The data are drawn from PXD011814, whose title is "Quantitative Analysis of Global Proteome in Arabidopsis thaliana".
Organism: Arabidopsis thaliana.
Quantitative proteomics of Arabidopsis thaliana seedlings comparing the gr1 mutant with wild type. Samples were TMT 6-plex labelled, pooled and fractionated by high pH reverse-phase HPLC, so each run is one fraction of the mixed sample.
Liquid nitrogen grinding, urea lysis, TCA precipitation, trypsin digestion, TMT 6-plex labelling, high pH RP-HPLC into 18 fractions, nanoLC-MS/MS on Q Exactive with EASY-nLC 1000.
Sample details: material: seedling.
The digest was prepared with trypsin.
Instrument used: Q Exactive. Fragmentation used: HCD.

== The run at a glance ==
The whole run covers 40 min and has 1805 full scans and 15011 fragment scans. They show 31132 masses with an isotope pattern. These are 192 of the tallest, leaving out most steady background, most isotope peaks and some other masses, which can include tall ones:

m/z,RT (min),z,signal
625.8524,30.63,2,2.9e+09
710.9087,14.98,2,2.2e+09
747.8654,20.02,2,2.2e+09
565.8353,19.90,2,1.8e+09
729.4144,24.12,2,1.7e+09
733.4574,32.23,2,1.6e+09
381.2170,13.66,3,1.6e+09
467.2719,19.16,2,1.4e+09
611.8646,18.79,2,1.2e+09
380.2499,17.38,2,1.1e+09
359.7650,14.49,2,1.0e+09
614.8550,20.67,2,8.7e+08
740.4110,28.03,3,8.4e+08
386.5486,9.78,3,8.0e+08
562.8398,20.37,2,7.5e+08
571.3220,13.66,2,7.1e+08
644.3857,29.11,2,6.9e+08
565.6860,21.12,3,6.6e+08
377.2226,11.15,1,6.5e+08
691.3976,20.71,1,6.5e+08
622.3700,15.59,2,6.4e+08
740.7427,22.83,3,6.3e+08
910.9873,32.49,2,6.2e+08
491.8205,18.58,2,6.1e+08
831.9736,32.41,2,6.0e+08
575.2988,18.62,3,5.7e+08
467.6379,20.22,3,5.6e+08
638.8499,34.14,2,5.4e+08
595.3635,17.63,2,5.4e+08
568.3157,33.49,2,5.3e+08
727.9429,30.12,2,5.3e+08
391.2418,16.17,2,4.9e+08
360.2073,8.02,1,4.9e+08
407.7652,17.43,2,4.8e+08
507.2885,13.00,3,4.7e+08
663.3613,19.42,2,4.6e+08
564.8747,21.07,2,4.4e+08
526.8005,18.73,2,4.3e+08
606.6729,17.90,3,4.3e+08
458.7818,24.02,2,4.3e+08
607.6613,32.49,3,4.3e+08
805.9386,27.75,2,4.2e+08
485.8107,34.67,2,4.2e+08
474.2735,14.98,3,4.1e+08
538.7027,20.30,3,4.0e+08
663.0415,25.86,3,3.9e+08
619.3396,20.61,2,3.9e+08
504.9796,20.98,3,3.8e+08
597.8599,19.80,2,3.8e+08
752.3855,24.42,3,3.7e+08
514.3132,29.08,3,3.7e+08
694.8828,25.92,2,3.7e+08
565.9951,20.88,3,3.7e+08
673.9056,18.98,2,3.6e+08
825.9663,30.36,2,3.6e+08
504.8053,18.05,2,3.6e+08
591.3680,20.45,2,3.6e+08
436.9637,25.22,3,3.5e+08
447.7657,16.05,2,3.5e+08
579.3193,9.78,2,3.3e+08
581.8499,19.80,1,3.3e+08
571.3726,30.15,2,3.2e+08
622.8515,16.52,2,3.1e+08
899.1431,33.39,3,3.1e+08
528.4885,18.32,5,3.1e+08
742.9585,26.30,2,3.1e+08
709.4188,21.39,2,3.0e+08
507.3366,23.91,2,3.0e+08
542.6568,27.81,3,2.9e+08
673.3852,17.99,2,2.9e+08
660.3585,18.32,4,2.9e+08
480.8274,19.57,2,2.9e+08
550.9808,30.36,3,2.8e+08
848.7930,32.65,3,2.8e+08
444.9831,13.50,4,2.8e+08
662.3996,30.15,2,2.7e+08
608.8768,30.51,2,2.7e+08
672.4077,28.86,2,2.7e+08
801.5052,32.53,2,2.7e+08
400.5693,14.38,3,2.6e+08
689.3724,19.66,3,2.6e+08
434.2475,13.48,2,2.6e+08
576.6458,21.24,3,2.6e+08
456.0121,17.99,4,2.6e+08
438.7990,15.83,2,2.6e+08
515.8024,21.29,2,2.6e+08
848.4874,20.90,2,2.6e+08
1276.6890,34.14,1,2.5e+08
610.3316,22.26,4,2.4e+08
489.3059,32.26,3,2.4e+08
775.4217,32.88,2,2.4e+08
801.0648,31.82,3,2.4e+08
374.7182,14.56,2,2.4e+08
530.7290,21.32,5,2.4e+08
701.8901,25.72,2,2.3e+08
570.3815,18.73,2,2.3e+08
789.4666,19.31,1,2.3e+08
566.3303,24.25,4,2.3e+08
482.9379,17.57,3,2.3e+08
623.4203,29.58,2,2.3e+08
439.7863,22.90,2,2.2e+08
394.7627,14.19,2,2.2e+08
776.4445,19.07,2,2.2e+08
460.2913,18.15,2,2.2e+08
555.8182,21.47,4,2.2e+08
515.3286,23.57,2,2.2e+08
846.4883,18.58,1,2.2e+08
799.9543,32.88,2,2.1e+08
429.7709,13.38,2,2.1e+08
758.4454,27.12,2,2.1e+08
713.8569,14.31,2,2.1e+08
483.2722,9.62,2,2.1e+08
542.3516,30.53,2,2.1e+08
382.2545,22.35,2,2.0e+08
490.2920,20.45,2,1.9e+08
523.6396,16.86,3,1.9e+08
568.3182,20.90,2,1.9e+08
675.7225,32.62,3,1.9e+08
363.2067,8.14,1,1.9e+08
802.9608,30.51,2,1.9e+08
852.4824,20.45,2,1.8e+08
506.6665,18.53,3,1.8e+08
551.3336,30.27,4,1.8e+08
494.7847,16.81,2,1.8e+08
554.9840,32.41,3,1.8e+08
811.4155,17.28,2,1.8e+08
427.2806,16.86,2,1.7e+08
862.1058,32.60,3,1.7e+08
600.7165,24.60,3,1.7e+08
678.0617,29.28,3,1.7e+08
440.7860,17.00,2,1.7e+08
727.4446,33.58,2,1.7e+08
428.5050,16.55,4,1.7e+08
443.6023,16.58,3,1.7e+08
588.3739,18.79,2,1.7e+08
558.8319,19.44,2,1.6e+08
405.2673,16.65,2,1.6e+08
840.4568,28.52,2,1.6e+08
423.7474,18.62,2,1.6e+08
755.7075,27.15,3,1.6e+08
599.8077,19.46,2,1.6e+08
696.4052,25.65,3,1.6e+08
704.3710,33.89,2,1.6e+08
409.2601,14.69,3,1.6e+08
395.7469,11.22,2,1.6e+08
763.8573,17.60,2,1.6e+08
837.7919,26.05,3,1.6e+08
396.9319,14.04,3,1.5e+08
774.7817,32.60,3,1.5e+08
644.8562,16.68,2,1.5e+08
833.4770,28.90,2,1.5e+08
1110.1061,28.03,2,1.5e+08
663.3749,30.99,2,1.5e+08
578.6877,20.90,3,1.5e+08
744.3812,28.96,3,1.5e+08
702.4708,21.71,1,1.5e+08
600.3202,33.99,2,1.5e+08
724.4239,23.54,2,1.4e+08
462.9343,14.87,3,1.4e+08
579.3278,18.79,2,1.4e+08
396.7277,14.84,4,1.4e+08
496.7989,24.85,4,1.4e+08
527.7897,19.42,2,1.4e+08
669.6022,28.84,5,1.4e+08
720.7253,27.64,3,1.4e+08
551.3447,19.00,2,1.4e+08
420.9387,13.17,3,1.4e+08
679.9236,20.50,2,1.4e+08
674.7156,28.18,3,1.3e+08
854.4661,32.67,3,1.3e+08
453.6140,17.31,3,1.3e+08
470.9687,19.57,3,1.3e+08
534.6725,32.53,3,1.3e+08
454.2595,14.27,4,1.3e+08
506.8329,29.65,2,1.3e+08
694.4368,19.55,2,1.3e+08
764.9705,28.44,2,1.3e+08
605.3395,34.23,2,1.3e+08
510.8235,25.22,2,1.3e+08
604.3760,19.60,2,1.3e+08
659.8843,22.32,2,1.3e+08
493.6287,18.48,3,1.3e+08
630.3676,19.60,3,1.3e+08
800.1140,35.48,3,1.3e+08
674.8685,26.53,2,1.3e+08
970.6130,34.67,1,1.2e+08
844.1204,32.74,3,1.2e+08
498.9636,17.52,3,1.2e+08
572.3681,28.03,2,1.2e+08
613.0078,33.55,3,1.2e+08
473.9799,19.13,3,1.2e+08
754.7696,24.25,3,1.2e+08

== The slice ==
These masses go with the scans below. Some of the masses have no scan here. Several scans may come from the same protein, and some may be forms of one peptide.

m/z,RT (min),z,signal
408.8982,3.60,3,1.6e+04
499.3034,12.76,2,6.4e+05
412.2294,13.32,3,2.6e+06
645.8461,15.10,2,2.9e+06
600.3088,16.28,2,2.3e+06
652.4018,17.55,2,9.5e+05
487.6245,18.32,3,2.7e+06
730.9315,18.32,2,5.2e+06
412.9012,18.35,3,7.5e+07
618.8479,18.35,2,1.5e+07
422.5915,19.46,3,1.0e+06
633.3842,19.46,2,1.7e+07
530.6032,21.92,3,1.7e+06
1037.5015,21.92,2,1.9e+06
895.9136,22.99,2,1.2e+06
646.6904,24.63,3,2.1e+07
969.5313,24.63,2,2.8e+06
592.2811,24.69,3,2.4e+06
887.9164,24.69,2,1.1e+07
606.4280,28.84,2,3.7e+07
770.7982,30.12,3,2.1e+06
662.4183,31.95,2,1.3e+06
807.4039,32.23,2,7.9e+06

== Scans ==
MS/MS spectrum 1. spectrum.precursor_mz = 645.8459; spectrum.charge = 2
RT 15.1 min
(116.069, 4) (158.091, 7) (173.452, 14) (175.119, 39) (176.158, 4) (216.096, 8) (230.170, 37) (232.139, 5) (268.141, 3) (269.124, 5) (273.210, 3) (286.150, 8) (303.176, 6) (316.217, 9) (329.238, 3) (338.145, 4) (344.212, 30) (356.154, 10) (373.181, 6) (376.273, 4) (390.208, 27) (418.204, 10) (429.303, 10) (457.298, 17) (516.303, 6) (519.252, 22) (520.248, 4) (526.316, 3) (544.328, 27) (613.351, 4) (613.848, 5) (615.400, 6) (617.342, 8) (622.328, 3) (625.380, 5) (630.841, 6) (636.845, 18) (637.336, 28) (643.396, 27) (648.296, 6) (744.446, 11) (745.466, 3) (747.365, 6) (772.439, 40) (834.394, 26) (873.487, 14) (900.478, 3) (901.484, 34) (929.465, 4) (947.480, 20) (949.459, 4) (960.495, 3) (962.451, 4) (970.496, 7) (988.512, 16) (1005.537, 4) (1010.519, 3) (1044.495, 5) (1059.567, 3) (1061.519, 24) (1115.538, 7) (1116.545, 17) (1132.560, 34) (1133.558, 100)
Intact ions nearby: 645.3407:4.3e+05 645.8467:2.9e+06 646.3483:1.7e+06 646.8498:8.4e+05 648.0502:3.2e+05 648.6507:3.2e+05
First choice: [+229.1629]-NLSVEESQR
Conf.: 0.99
Peaks accounted for:
158.09 y1-17
175.12 y1
216.10 int SQ
230.17 intact tag
286.15 y2-17
303.18 y2
316.22 a1
344.21 b1
373.18 y3-17
390.21 y3
429.30 a2
457.30 b2
519.25 y4
526.32 b3-18
544.33 b3
615.40 a4
625.38 b4-18
636.85 precursor-18^2+
637.34 precursor-17^2+
643.40 b4
648.30 y5
744.45 a5
747.37 y6
772.44 b5
834.39 y7
873.49 a6
901.48 b6
929.47 y8-18
947.48 y8
970.50 b7-18
988.51 b7

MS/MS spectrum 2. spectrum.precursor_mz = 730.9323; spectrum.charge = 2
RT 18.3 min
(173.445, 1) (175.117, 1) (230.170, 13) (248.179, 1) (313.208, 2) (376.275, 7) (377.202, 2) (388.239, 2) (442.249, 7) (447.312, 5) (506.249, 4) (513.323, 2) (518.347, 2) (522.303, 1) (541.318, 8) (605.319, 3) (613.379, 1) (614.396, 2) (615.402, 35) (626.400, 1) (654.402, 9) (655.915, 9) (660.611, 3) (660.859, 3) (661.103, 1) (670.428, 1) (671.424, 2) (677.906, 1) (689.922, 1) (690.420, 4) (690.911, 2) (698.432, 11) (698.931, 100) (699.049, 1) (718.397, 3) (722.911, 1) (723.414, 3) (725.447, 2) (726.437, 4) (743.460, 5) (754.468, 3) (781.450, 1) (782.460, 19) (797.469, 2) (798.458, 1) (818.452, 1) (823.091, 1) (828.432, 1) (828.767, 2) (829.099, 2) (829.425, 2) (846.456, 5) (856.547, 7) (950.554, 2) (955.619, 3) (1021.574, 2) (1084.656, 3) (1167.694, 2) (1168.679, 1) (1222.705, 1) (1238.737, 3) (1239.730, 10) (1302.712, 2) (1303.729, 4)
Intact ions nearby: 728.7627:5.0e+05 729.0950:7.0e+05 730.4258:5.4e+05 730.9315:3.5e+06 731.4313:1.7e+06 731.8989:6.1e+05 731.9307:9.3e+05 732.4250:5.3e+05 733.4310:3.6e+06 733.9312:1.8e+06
First choice: [+229.1629]-M[+15.9949]EVLQPAAK[+229.1629]
Conf.: 0.99
Peaks accounted for:
230.17 intact tag
376.28 y1
377.20 b1
442.25 b2-64
447.31 y2
506.25 b2
518.35 y3
541.32 b3-64
605.32 b3
615.40 y4
654.40 b4-64
698.93 precursor-64^2+
718.40 b4
726.44 y5-17
743.46 y5
782.46 b5-64
829.43 b5-17
846.46 b5
856.55 y6
950.55 b7-64
955.62 y7
1084.66 y8

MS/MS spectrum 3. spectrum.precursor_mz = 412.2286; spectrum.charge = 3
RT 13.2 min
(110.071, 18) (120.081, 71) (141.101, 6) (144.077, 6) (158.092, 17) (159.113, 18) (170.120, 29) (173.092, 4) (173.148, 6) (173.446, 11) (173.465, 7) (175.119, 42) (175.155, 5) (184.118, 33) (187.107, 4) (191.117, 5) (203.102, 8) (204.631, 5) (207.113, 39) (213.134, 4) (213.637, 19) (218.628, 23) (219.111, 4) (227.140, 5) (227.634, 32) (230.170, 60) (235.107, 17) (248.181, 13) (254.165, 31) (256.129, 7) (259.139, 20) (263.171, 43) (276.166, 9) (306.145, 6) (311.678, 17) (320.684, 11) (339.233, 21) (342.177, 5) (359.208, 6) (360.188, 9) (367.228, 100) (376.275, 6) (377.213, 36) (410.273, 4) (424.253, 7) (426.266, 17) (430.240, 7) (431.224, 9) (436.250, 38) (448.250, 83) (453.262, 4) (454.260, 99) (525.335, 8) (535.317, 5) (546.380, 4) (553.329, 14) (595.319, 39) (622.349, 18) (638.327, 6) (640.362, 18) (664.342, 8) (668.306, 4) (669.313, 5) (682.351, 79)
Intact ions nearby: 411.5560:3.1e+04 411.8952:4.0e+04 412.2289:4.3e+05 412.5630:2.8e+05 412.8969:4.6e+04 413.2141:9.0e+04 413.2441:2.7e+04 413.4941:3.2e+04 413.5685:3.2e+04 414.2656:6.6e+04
First choice: [+229.1629]-HSVSFATTR
Conf.: 0.99
Peaks accounted for:
110.07 H immonium
120.08 F immonium
158.09 y1-17
159.11 int SV-28
173.09 int AT
175.12 y1
184.12 b1^2+
187.11 int SV
191.12 int FA-28
203.10 int TT
207.11 int SF-28
218.63 b2-18^2+
219.11 int FA
227.63 b2^2+
230.17 intact tag
235.11 int SF
259.14 y2-17
276.17 y2
306.15 int SFA
311.68 b4-18^2+
320.68 b4^2+
339.23 a1
360.19 y3-17
367.23 b1
377.21 y3
426.27 a2
430.24 y4-18
431.22 y4-17
436.25 b2-18
448.25 y4
454.26 b2
525.34 a3
535.32 b3-18
553.33 b3
595.32 y5
622.35 b4-18
640.36 b4
664.34 y6-18
682.35 y6

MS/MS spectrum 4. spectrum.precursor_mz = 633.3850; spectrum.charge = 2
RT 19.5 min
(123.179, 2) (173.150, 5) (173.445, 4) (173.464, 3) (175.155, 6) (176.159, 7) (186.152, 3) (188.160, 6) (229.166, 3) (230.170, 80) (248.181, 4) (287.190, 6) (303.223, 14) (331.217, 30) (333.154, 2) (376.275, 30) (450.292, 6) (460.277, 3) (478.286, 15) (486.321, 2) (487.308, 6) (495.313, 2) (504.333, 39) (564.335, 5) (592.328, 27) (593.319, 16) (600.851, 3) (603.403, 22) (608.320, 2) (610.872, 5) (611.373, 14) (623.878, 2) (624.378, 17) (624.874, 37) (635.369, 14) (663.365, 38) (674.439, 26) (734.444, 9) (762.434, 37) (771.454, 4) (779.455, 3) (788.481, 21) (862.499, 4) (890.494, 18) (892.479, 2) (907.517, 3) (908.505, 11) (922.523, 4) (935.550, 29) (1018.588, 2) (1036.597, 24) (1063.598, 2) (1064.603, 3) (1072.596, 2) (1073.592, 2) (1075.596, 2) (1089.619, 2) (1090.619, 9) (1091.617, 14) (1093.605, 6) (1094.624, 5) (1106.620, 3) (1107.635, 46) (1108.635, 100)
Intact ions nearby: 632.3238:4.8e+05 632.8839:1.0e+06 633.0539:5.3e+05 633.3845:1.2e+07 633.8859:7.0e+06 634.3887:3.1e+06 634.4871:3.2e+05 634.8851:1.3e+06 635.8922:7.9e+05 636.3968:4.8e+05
First choice: [+229.1629]-TFNAVQK[+229.1629]
Conf.: 0.99
Peaks accounted for:
230.17 intact tag
303.22 a1
331.22 b1
333.15 int FNA
376.28 y1
450.29 a2
460.28 b2-18
478.29 b2
486.32 y2-18
487.31 y2-17
504.33 y2
564.34 a3
592.33 b3
603.40 y3
624.38 precursor-18^2+
624.87 precursor-17^2+
635.37 a4
663.37 b4
674.44 y4
734.44 a5
762.43 b5
771.45 y5-17
788.48 y5
862.50 a6
890.49 b6
935.55 y6

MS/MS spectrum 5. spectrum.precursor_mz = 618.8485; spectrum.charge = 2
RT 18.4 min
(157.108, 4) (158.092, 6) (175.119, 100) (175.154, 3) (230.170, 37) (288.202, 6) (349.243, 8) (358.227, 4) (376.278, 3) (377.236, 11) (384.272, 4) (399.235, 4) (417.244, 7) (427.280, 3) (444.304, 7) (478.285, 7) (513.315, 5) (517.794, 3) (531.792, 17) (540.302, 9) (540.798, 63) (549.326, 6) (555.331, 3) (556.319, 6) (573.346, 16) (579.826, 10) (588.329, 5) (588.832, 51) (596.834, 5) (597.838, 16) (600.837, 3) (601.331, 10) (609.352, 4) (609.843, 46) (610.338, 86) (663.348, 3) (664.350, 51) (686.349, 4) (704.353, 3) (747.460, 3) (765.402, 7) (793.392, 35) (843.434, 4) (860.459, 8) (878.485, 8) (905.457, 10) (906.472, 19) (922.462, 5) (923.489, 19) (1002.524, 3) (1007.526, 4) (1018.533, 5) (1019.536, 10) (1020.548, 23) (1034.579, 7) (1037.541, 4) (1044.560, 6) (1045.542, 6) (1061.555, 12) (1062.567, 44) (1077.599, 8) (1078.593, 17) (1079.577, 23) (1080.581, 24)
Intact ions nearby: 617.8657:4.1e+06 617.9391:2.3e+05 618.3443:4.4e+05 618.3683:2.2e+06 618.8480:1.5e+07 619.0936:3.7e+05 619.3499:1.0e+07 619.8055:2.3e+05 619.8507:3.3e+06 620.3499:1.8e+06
First choice: [+229.1629]-FTADELRR
Conf.: 0.99
Peaks accounted for:
157.11 y1-18
158.09 y1-17
175.12 y1
230.17 intact tag
349.24 a1
377.24 b1
399.24 int ELR
427.28 y3-17
444.30 y3
478.29 b2
531.79 b7^2+
549.33 b3
555.33 y4-18
556.32 y4-17
573.35 y4
609.84 precursor-18^2+
610.34 precursor-17^2+
664.35 b4
765.40 a5
793.39 b5
843.43 y7-17
860.46 y7
878.49 a6
906.47 b6
1034.58 a7
1044.56 b7-18
1045.54 b7-17
1062.57 b7

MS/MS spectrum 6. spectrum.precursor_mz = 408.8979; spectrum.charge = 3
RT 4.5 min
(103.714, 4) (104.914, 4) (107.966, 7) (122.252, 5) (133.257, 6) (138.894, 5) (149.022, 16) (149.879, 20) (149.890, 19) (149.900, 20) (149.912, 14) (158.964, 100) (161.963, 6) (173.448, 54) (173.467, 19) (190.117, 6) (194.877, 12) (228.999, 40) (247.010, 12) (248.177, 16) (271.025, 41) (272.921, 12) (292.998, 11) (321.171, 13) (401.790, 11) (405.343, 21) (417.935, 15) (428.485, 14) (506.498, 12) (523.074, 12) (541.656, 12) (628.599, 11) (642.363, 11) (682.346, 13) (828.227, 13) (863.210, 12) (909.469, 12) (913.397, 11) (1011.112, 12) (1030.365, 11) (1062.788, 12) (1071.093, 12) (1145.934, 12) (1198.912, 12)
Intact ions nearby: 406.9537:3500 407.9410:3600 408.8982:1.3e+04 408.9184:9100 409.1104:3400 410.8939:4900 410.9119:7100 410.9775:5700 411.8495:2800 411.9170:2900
First choice: unknown

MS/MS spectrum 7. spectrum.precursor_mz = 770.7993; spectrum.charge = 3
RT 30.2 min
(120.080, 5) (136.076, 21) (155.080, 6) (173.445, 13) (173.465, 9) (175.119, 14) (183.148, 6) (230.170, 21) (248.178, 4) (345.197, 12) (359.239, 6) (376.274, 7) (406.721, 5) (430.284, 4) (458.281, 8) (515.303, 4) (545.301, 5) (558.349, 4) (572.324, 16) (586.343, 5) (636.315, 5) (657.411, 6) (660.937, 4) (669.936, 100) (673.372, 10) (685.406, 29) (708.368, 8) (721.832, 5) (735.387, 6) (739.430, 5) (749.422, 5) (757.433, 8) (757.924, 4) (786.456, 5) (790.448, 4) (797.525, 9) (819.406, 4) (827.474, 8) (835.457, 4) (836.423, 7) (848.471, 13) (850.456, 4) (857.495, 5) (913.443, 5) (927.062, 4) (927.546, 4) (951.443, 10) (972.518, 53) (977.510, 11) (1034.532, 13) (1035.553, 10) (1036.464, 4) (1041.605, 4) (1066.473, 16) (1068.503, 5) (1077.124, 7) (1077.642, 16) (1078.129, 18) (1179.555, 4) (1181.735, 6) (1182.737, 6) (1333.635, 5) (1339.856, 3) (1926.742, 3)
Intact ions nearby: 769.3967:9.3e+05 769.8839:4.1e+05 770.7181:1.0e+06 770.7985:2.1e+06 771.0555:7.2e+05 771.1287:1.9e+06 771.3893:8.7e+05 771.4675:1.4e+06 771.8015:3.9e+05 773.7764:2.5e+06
First choice: [+229.1629]-DIGASLADPSK[+229.1629]PLLLSVR
Conf.: 0.99
Peaks accounted for:
175.12 y1
230.17 intact tag
345.20 b1
430.28 a2
458.28 b2
515.30 b3
558.35 a4
586.34 b4
660.94 y10-18^2+
669.94 y10^2+
673.37 b5
757.43 b11^2+
786.46 b6
797.53 y7
857.50 b7
927.06 y16^2+
972.52 b8

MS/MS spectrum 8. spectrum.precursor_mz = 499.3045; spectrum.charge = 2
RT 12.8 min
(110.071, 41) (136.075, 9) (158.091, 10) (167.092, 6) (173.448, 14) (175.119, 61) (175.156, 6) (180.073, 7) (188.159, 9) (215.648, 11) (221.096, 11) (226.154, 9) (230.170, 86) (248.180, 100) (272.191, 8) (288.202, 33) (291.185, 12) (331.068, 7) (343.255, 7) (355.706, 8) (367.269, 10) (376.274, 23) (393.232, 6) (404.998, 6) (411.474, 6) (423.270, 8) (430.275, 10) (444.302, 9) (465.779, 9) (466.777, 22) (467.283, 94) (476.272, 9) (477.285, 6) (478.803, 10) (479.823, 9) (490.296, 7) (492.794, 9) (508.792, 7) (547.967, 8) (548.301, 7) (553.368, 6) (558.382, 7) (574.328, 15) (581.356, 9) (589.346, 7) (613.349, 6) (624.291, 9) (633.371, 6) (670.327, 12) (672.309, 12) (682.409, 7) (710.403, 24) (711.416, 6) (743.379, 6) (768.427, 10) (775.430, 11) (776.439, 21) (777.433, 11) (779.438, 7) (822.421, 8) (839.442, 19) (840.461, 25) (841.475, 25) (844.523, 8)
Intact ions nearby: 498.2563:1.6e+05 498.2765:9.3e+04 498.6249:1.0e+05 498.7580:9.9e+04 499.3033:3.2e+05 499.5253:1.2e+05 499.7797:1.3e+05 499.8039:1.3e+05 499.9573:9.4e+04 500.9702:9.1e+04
First choice: no confident match

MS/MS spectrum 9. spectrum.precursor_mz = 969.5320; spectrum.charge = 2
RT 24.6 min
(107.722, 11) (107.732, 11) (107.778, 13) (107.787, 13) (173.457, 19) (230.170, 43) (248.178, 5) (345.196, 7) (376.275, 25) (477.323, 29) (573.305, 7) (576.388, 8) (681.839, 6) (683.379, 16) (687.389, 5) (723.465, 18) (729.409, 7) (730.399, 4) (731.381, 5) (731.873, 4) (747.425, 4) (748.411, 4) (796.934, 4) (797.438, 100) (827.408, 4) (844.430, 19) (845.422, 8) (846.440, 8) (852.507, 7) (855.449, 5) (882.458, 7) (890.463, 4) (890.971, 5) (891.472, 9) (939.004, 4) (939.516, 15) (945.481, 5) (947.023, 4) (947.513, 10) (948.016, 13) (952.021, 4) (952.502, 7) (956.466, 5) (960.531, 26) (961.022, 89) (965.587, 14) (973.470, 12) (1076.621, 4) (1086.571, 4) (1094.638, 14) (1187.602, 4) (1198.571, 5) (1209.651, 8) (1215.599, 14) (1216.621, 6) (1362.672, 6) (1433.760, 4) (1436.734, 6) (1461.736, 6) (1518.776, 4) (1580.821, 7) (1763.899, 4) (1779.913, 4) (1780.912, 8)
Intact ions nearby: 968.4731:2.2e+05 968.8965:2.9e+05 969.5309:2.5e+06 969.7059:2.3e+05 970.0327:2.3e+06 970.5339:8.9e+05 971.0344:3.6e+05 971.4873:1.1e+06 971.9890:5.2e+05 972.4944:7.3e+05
First choice: [+229.1629]-DVERDEIEFVTK[+229.1629]
Conf.: 0.99
Peaks accounted for:
230.17 intact tag
345.20 b1
376.28 y1
477.32 y2
573.31 b3
576.39 y3
681.84 b9^2+
683.38 y9^2+
723.47 y4
729.41 b4
731.38 b10^2+
797.44 y11^2+
827.41 b5-17
844.43 b5
852.51 y5
945.48 a6
956.47 b6-17
960.53 precursor-18^2+
961.02 precursor-17^2+
965.59 y6
973.47 b6
1076.62 y7-18
1086.57 b7
1094.64 y7
1187.60 a8
1198.57 b8-17
1209.65 y8
1215.60 b8
1362.67 b9
1461.74 b10

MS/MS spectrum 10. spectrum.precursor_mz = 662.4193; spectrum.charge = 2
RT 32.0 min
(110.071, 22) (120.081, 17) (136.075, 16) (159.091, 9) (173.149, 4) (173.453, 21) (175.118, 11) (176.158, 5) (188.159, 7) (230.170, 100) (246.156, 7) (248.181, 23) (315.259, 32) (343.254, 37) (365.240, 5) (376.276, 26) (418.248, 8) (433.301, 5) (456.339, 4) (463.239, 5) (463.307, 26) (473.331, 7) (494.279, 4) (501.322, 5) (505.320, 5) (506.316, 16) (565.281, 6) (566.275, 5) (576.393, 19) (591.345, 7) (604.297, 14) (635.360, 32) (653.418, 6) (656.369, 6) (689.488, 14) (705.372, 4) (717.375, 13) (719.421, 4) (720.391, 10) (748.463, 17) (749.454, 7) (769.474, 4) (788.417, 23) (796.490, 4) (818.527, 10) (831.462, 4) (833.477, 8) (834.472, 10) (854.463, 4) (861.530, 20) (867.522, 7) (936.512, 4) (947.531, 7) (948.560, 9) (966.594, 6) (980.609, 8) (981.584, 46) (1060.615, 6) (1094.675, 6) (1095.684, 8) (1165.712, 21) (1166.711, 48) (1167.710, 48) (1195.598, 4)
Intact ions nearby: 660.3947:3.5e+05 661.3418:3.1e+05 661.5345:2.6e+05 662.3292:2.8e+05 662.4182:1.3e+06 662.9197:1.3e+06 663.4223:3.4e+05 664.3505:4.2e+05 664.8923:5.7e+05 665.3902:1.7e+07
First choice: [+229.1629]-IYELLSK[+229.1629]
Conf.: 0.50
Next best: [+229.1629]-IYEILSK[+229.1629] - 0.50
I/L variants: identical fragment masses.
Peaks accounted for (top candidate):
136.08 Y immonium
230.17 intact tag
315.26 a1
343.25 b1
376.28 y1
463.31 y2
506.32 b2
576.39 y3
635.36 b3
653.42 precursor-18^2+
818.53 y5
861.53 b5
948.56 b6
981.58 y6

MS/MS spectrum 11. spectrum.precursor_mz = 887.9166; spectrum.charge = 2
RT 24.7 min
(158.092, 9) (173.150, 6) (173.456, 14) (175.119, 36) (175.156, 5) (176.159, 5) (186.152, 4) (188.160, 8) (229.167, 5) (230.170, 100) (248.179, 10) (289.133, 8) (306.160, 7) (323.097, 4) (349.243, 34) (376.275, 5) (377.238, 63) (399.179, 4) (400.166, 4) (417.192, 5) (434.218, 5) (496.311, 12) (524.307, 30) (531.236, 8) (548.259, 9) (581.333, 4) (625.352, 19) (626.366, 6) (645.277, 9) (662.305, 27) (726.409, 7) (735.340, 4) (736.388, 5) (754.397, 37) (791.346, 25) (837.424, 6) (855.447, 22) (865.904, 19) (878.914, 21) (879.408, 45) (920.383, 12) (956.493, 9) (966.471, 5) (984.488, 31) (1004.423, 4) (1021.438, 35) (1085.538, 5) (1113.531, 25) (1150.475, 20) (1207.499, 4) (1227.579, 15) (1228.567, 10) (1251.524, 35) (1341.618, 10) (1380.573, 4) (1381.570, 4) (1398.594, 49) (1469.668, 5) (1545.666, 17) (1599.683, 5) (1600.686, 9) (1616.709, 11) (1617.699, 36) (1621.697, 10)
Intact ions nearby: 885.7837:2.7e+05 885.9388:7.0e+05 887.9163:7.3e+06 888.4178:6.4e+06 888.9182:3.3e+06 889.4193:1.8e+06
First choice: [+229.1629]-FFTETEENNQMR
Conf.: 0.99
Peaks accounted for:
158.09 y1-17
175.12 y1
230.17 intact tag
289.13 y2-17
306.16 y2
349.24 a1
377.24 b1
417.19 y3-17
434.22 y3
496.31 a2
524.31 b2
531.24 y4-17
548.26 y4
625.35 b3
645.28 y5-17
662.31 y5
736.39 b4-18
754.40 b4
791.35 y6
837.42 b5-18
855.45 b5
878.91 precursor-18^2+
879.41 precursor-17^2+
920.38 y7
956.49 a6
966.47 b6-18
984.49 b6
1004.42 y8-17
1021.44 y8
1085.54 a7
1113.53 b7
1150.48 y9
1227.58 b8
1251.52 y10
1341.62 b9
1380.57 y11-18
1381.57 y11-17
1398.59 y11
1469.67 b10

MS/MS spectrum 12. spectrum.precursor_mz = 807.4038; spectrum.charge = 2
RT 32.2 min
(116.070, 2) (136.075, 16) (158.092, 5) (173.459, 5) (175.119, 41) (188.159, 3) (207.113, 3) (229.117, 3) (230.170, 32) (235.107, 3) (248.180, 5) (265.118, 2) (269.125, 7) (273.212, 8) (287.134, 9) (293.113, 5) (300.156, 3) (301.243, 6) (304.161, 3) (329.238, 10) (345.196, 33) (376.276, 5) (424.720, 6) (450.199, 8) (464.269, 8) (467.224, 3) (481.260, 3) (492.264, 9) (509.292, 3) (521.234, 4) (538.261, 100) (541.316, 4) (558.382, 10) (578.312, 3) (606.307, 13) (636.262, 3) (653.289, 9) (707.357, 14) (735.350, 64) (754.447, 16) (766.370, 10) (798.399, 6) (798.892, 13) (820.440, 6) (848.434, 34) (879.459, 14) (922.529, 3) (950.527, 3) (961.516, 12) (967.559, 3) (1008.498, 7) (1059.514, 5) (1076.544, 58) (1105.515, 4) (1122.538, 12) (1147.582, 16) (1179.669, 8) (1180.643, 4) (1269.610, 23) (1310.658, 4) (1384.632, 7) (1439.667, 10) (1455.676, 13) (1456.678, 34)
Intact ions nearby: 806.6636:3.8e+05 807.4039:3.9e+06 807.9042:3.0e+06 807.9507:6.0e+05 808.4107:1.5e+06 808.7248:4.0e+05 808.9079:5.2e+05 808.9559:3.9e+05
First choice: [+229.1629]-DFNEILDAYER
Conf.: 0.99
Peaks accounted for:
136.08 Y immonium
158.09 y1-17
175.12 y1
207.11 int AY-28
229.12 int LD
230.17 intact tag
235.11 int AY
265.12 int YE-28
287.13 y2-17
293.11 int YE
300.16 int LDA
304.16 y2
345.20 b1
450.20 y3-17
464.27 a2
467.22 y3
492.26 b2
521.23 y4-17
538.26 y4
578.31 a3
606.31 b3
636.26 y5-17
653.29 y5
707.36 a4
735.35 b4
766.37 y6
798.40 precursor-18^2+
798.89 precursor-17^2+
820.44 a5
848.43 b5
879.46 y7
961.52 b6
1008.50 y8
1059.51 b7-17
1076.54 b7
1105.52 y9-17
1122.54 y9
1147.58 b8
1269.61 y10

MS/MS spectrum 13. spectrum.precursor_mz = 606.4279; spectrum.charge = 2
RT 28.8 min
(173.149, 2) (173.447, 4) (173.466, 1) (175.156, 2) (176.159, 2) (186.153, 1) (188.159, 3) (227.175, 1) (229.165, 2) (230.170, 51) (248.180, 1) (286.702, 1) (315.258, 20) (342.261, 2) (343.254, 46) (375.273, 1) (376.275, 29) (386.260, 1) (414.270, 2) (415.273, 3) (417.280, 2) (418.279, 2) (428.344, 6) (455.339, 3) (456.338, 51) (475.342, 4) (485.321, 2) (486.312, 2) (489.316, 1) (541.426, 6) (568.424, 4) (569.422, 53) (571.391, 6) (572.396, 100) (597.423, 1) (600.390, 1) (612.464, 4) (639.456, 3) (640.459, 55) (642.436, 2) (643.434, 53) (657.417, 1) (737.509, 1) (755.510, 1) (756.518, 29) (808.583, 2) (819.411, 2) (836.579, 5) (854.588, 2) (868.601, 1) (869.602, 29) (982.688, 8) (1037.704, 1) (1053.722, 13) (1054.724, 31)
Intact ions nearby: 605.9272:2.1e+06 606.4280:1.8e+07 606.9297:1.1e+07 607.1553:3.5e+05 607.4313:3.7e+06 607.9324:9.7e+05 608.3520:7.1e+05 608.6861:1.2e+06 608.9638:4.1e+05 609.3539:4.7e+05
First choice: [+229.1629]-LLLAPVK[+229.1629]
Conf.: 0.99
Peaks accounted for:
227.18 int LL
230.17 intact tag
315.26 a1
343.25 b1
376.28 y1
428.34 a2
456.34 b2
475.34 y2
541.43 a3
569.42 b3
572.40 y3
597.42 precursor-18^2+
612.46 a4
640.46 b4
643.43 y4
737.51 b5
756.52 y5
808.58 a6
836.58 b6
869.60 y6

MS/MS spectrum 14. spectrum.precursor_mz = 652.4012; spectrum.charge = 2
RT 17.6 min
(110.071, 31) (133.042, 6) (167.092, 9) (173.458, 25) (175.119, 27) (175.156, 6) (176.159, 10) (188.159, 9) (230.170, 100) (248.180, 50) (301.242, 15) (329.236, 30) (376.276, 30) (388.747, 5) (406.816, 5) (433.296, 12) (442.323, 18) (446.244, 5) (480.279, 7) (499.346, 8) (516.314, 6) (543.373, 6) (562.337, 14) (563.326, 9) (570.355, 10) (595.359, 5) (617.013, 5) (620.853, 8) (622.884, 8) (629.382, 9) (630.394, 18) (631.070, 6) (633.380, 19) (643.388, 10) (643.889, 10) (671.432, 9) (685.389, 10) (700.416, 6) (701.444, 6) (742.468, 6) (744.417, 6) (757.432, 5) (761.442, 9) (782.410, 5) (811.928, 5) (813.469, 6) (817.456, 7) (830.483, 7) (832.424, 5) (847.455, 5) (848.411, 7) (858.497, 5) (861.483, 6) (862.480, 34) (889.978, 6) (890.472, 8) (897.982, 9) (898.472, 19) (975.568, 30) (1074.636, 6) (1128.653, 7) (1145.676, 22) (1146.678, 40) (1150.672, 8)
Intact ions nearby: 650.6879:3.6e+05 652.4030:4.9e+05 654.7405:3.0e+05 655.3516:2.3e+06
First choice: [+229.1629]-VITQAGEK[+229.1629]
Conf.: 0.98
Peaks accounted for:
230.17 intact tag
301.24 a1
329.24 b1
376.28 y1
442.32 b2
543.37 b3
562.34 y3
633.38 y4
643.39 precursor-18^2+
643.89 precursor-17^2+
671.43 b4
742.47 b5
744.42 y5-17
761.44 y5
862.48 y6
975.57 y7

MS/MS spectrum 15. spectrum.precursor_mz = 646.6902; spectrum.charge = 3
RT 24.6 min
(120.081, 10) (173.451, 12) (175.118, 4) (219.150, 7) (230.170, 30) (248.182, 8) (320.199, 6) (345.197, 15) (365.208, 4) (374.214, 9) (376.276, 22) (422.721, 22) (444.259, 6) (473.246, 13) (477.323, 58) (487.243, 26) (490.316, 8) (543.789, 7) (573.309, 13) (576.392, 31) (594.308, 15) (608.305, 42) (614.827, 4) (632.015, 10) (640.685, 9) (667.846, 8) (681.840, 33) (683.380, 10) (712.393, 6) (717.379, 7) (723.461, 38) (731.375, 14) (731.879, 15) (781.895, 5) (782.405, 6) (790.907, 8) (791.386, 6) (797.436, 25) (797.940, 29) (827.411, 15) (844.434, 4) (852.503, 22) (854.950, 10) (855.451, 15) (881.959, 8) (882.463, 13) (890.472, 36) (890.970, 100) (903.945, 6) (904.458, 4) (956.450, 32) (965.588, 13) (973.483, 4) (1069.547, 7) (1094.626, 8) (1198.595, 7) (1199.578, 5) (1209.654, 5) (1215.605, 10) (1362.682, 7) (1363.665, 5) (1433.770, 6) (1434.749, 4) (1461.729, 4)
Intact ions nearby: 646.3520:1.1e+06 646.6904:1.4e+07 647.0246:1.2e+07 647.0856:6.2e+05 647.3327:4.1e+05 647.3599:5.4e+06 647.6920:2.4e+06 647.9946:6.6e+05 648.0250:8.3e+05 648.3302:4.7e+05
Same neutral mass as scan 9, at another charge and at about the same time. The peaks in common include that scan's y3, y4, y5, y6, y7, y8, y9^2+ and y11^2+.
First choice: [+229.1629]-DVERDEIEFVTK[+229.1629]
Conf.: 0.99
Peaks accounted for:
120.08 F immonium
230.17 intact tag
345.20 b1
365.21 b4^2+
376.28 y1
422.72 b5^2+
477.32 y2
487.24 b6^2+
543.79 b7^2+
573.31 b3
576.39 y3
608.31 b8^2+
640.69 precursor-18^3+
681.84 b9^2+
683.38 y9^2+
723.46 y4
731.38 b10^2+
731.88 b10^2+ M+1
781.90 b11^2+
797.44 y11^2+
797.94 y11^2+ M+1
827.41 b5-17
844.43 b5
852.50 y5
956.45 b6-17
965.59 y6
973.48 b6
1069.55 b7-17
1094.63 y7
1209.65 y8
1215.61 b8
1362.68 b9
1461.73 b10

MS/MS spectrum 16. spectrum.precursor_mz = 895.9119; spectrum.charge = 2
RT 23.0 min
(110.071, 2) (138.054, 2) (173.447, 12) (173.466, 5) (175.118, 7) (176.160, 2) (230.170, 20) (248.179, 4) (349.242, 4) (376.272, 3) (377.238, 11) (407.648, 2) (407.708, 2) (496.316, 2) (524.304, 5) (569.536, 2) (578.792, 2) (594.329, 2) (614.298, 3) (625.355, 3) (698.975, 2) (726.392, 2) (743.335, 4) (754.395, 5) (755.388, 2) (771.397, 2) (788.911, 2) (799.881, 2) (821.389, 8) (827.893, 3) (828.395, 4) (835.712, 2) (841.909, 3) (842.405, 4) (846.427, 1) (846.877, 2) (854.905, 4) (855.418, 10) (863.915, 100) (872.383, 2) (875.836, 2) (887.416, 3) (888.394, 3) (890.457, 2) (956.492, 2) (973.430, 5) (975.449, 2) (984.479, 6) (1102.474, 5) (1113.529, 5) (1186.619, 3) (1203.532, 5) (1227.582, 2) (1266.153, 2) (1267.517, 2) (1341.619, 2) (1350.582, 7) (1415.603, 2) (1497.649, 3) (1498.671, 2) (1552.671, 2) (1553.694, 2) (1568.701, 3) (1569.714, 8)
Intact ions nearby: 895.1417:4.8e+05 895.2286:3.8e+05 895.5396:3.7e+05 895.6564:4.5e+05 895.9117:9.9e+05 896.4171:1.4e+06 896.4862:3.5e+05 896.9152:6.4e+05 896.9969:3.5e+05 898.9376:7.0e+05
Against scan 11, this peptide measures about 15.99 Da heavier. Recurring here: that scan's b2, b3, b4, b6, b7, b8, b9 and y1. Shifted by that mass: that scan's y10 to 1267.52.
First choice: [+229.1629]-FFTETEENNQM[+15.9949]R
Conf.: 0.99
Peaks accounted for:
175.12 y1
230.17 intact tag
349.24 a1
377.24 b1
496.32 a2
524.30 b2
614.30 y5-64
625.36 b3
754.40 b4
863.92 precursor-64^2+
872.38 y7-64
887.42 precursor-17^2+
956.49 a6
973.43 y8-64
984.48 b6
1102.47 y9-64
1113.53 b7
1227.58 b8
1267.52 y10
1341.62 b9
1350.58 y11-64

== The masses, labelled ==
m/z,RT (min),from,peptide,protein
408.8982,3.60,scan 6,unassigned,-
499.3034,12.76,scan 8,unassigned,-
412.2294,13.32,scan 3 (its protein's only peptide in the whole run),[+229.1629]-HSVSFATTR,At4g15545 (rests on one peptide)
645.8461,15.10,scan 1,[+229.1629]-NLSVEESQR,At3g04600
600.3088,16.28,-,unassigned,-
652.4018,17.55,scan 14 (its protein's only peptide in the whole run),[+229.1629]-VITQAGEK[+229.1629],TRAPPC8 (rests on one peptide)
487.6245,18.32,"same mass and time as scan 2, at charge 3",[+229.1629]-M[+15.9949]EVLQPAAK[+229.1629],CCT4
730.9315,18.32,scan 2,[+229.1629]-M[+15.9949]EVLQPAAK[+229.1629],CCT4
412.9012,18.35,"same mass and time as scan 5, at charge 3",[+229.1629]-FTADELRR,LOS1
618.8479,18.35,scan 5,[+229.1629]-FTADELRR,LOS1
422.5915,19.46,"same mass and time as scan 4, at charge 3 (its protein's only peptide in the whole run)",[+229.1629]-TFNAVQK[+229.1629],CBSX1 (rests on one peptide)
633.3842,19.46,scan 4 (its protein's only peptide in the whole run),[+229.1629]-TFNAVQK[+229.1629],CBSX1 (rests on one peptide)
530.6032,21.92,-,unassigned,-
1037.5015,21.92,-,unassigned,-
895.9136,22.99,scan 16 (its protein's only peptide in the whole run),[+229.1629]-FFTETEENNQM[+15.9949]R,FYPP1 (or a close relative) (rests on one peptide)
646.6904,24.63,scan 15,[+229.1629]-DVERDEIEFVTK[+229.1629],CCT4
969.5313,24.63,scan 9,[+229.1629]-DVERDEIEFVTK[+229.1629],CCT4
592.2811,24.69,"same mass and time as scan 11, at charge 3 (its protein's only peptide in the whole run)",[+229.1629]-FFTETEENNQMR,FYPP1 (or a close relative) (rests on one peptide)
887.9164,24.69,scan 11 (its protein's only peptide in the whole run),[+229.1629]-FFTETEENNQMR,FYPP1 (or a close relative) (rests on one peptide)
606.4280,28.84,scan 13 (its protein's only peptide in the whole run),[+229.1629]-LLLAPVK[+229.1629],hypothetical protein (A0A7G2ESL0) (rests on one peptide)
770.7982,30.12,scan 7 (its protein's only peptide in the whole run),[+229.1629]-DIGASLADPSK[+229.1629]PLLLSVR,PPDK (rests on one peptide)
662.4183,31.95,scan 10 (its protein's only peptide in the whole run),[+229.1629]-IYELLSK[+229.1629] (I or L uncertain),MFDR (rests on one peptide)
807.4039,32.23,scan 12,[+229.1629]-DFNEILDAYER,At3g04600

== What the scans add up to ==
- Scans 1 and 12: 2 peptides of Tryptophan--tRNA ligase, cytoplasmic (At3g04600, Q9SR15). These scans cover residues 75-85 and 138-146 of its 402 residues.
- Scans 2, 9 and 15: 2 peptides of T-complex protein 1 subunit delta (CCT4, Q9LV21). These scans cover residues 77-85 and 325-336 of its 536 residues.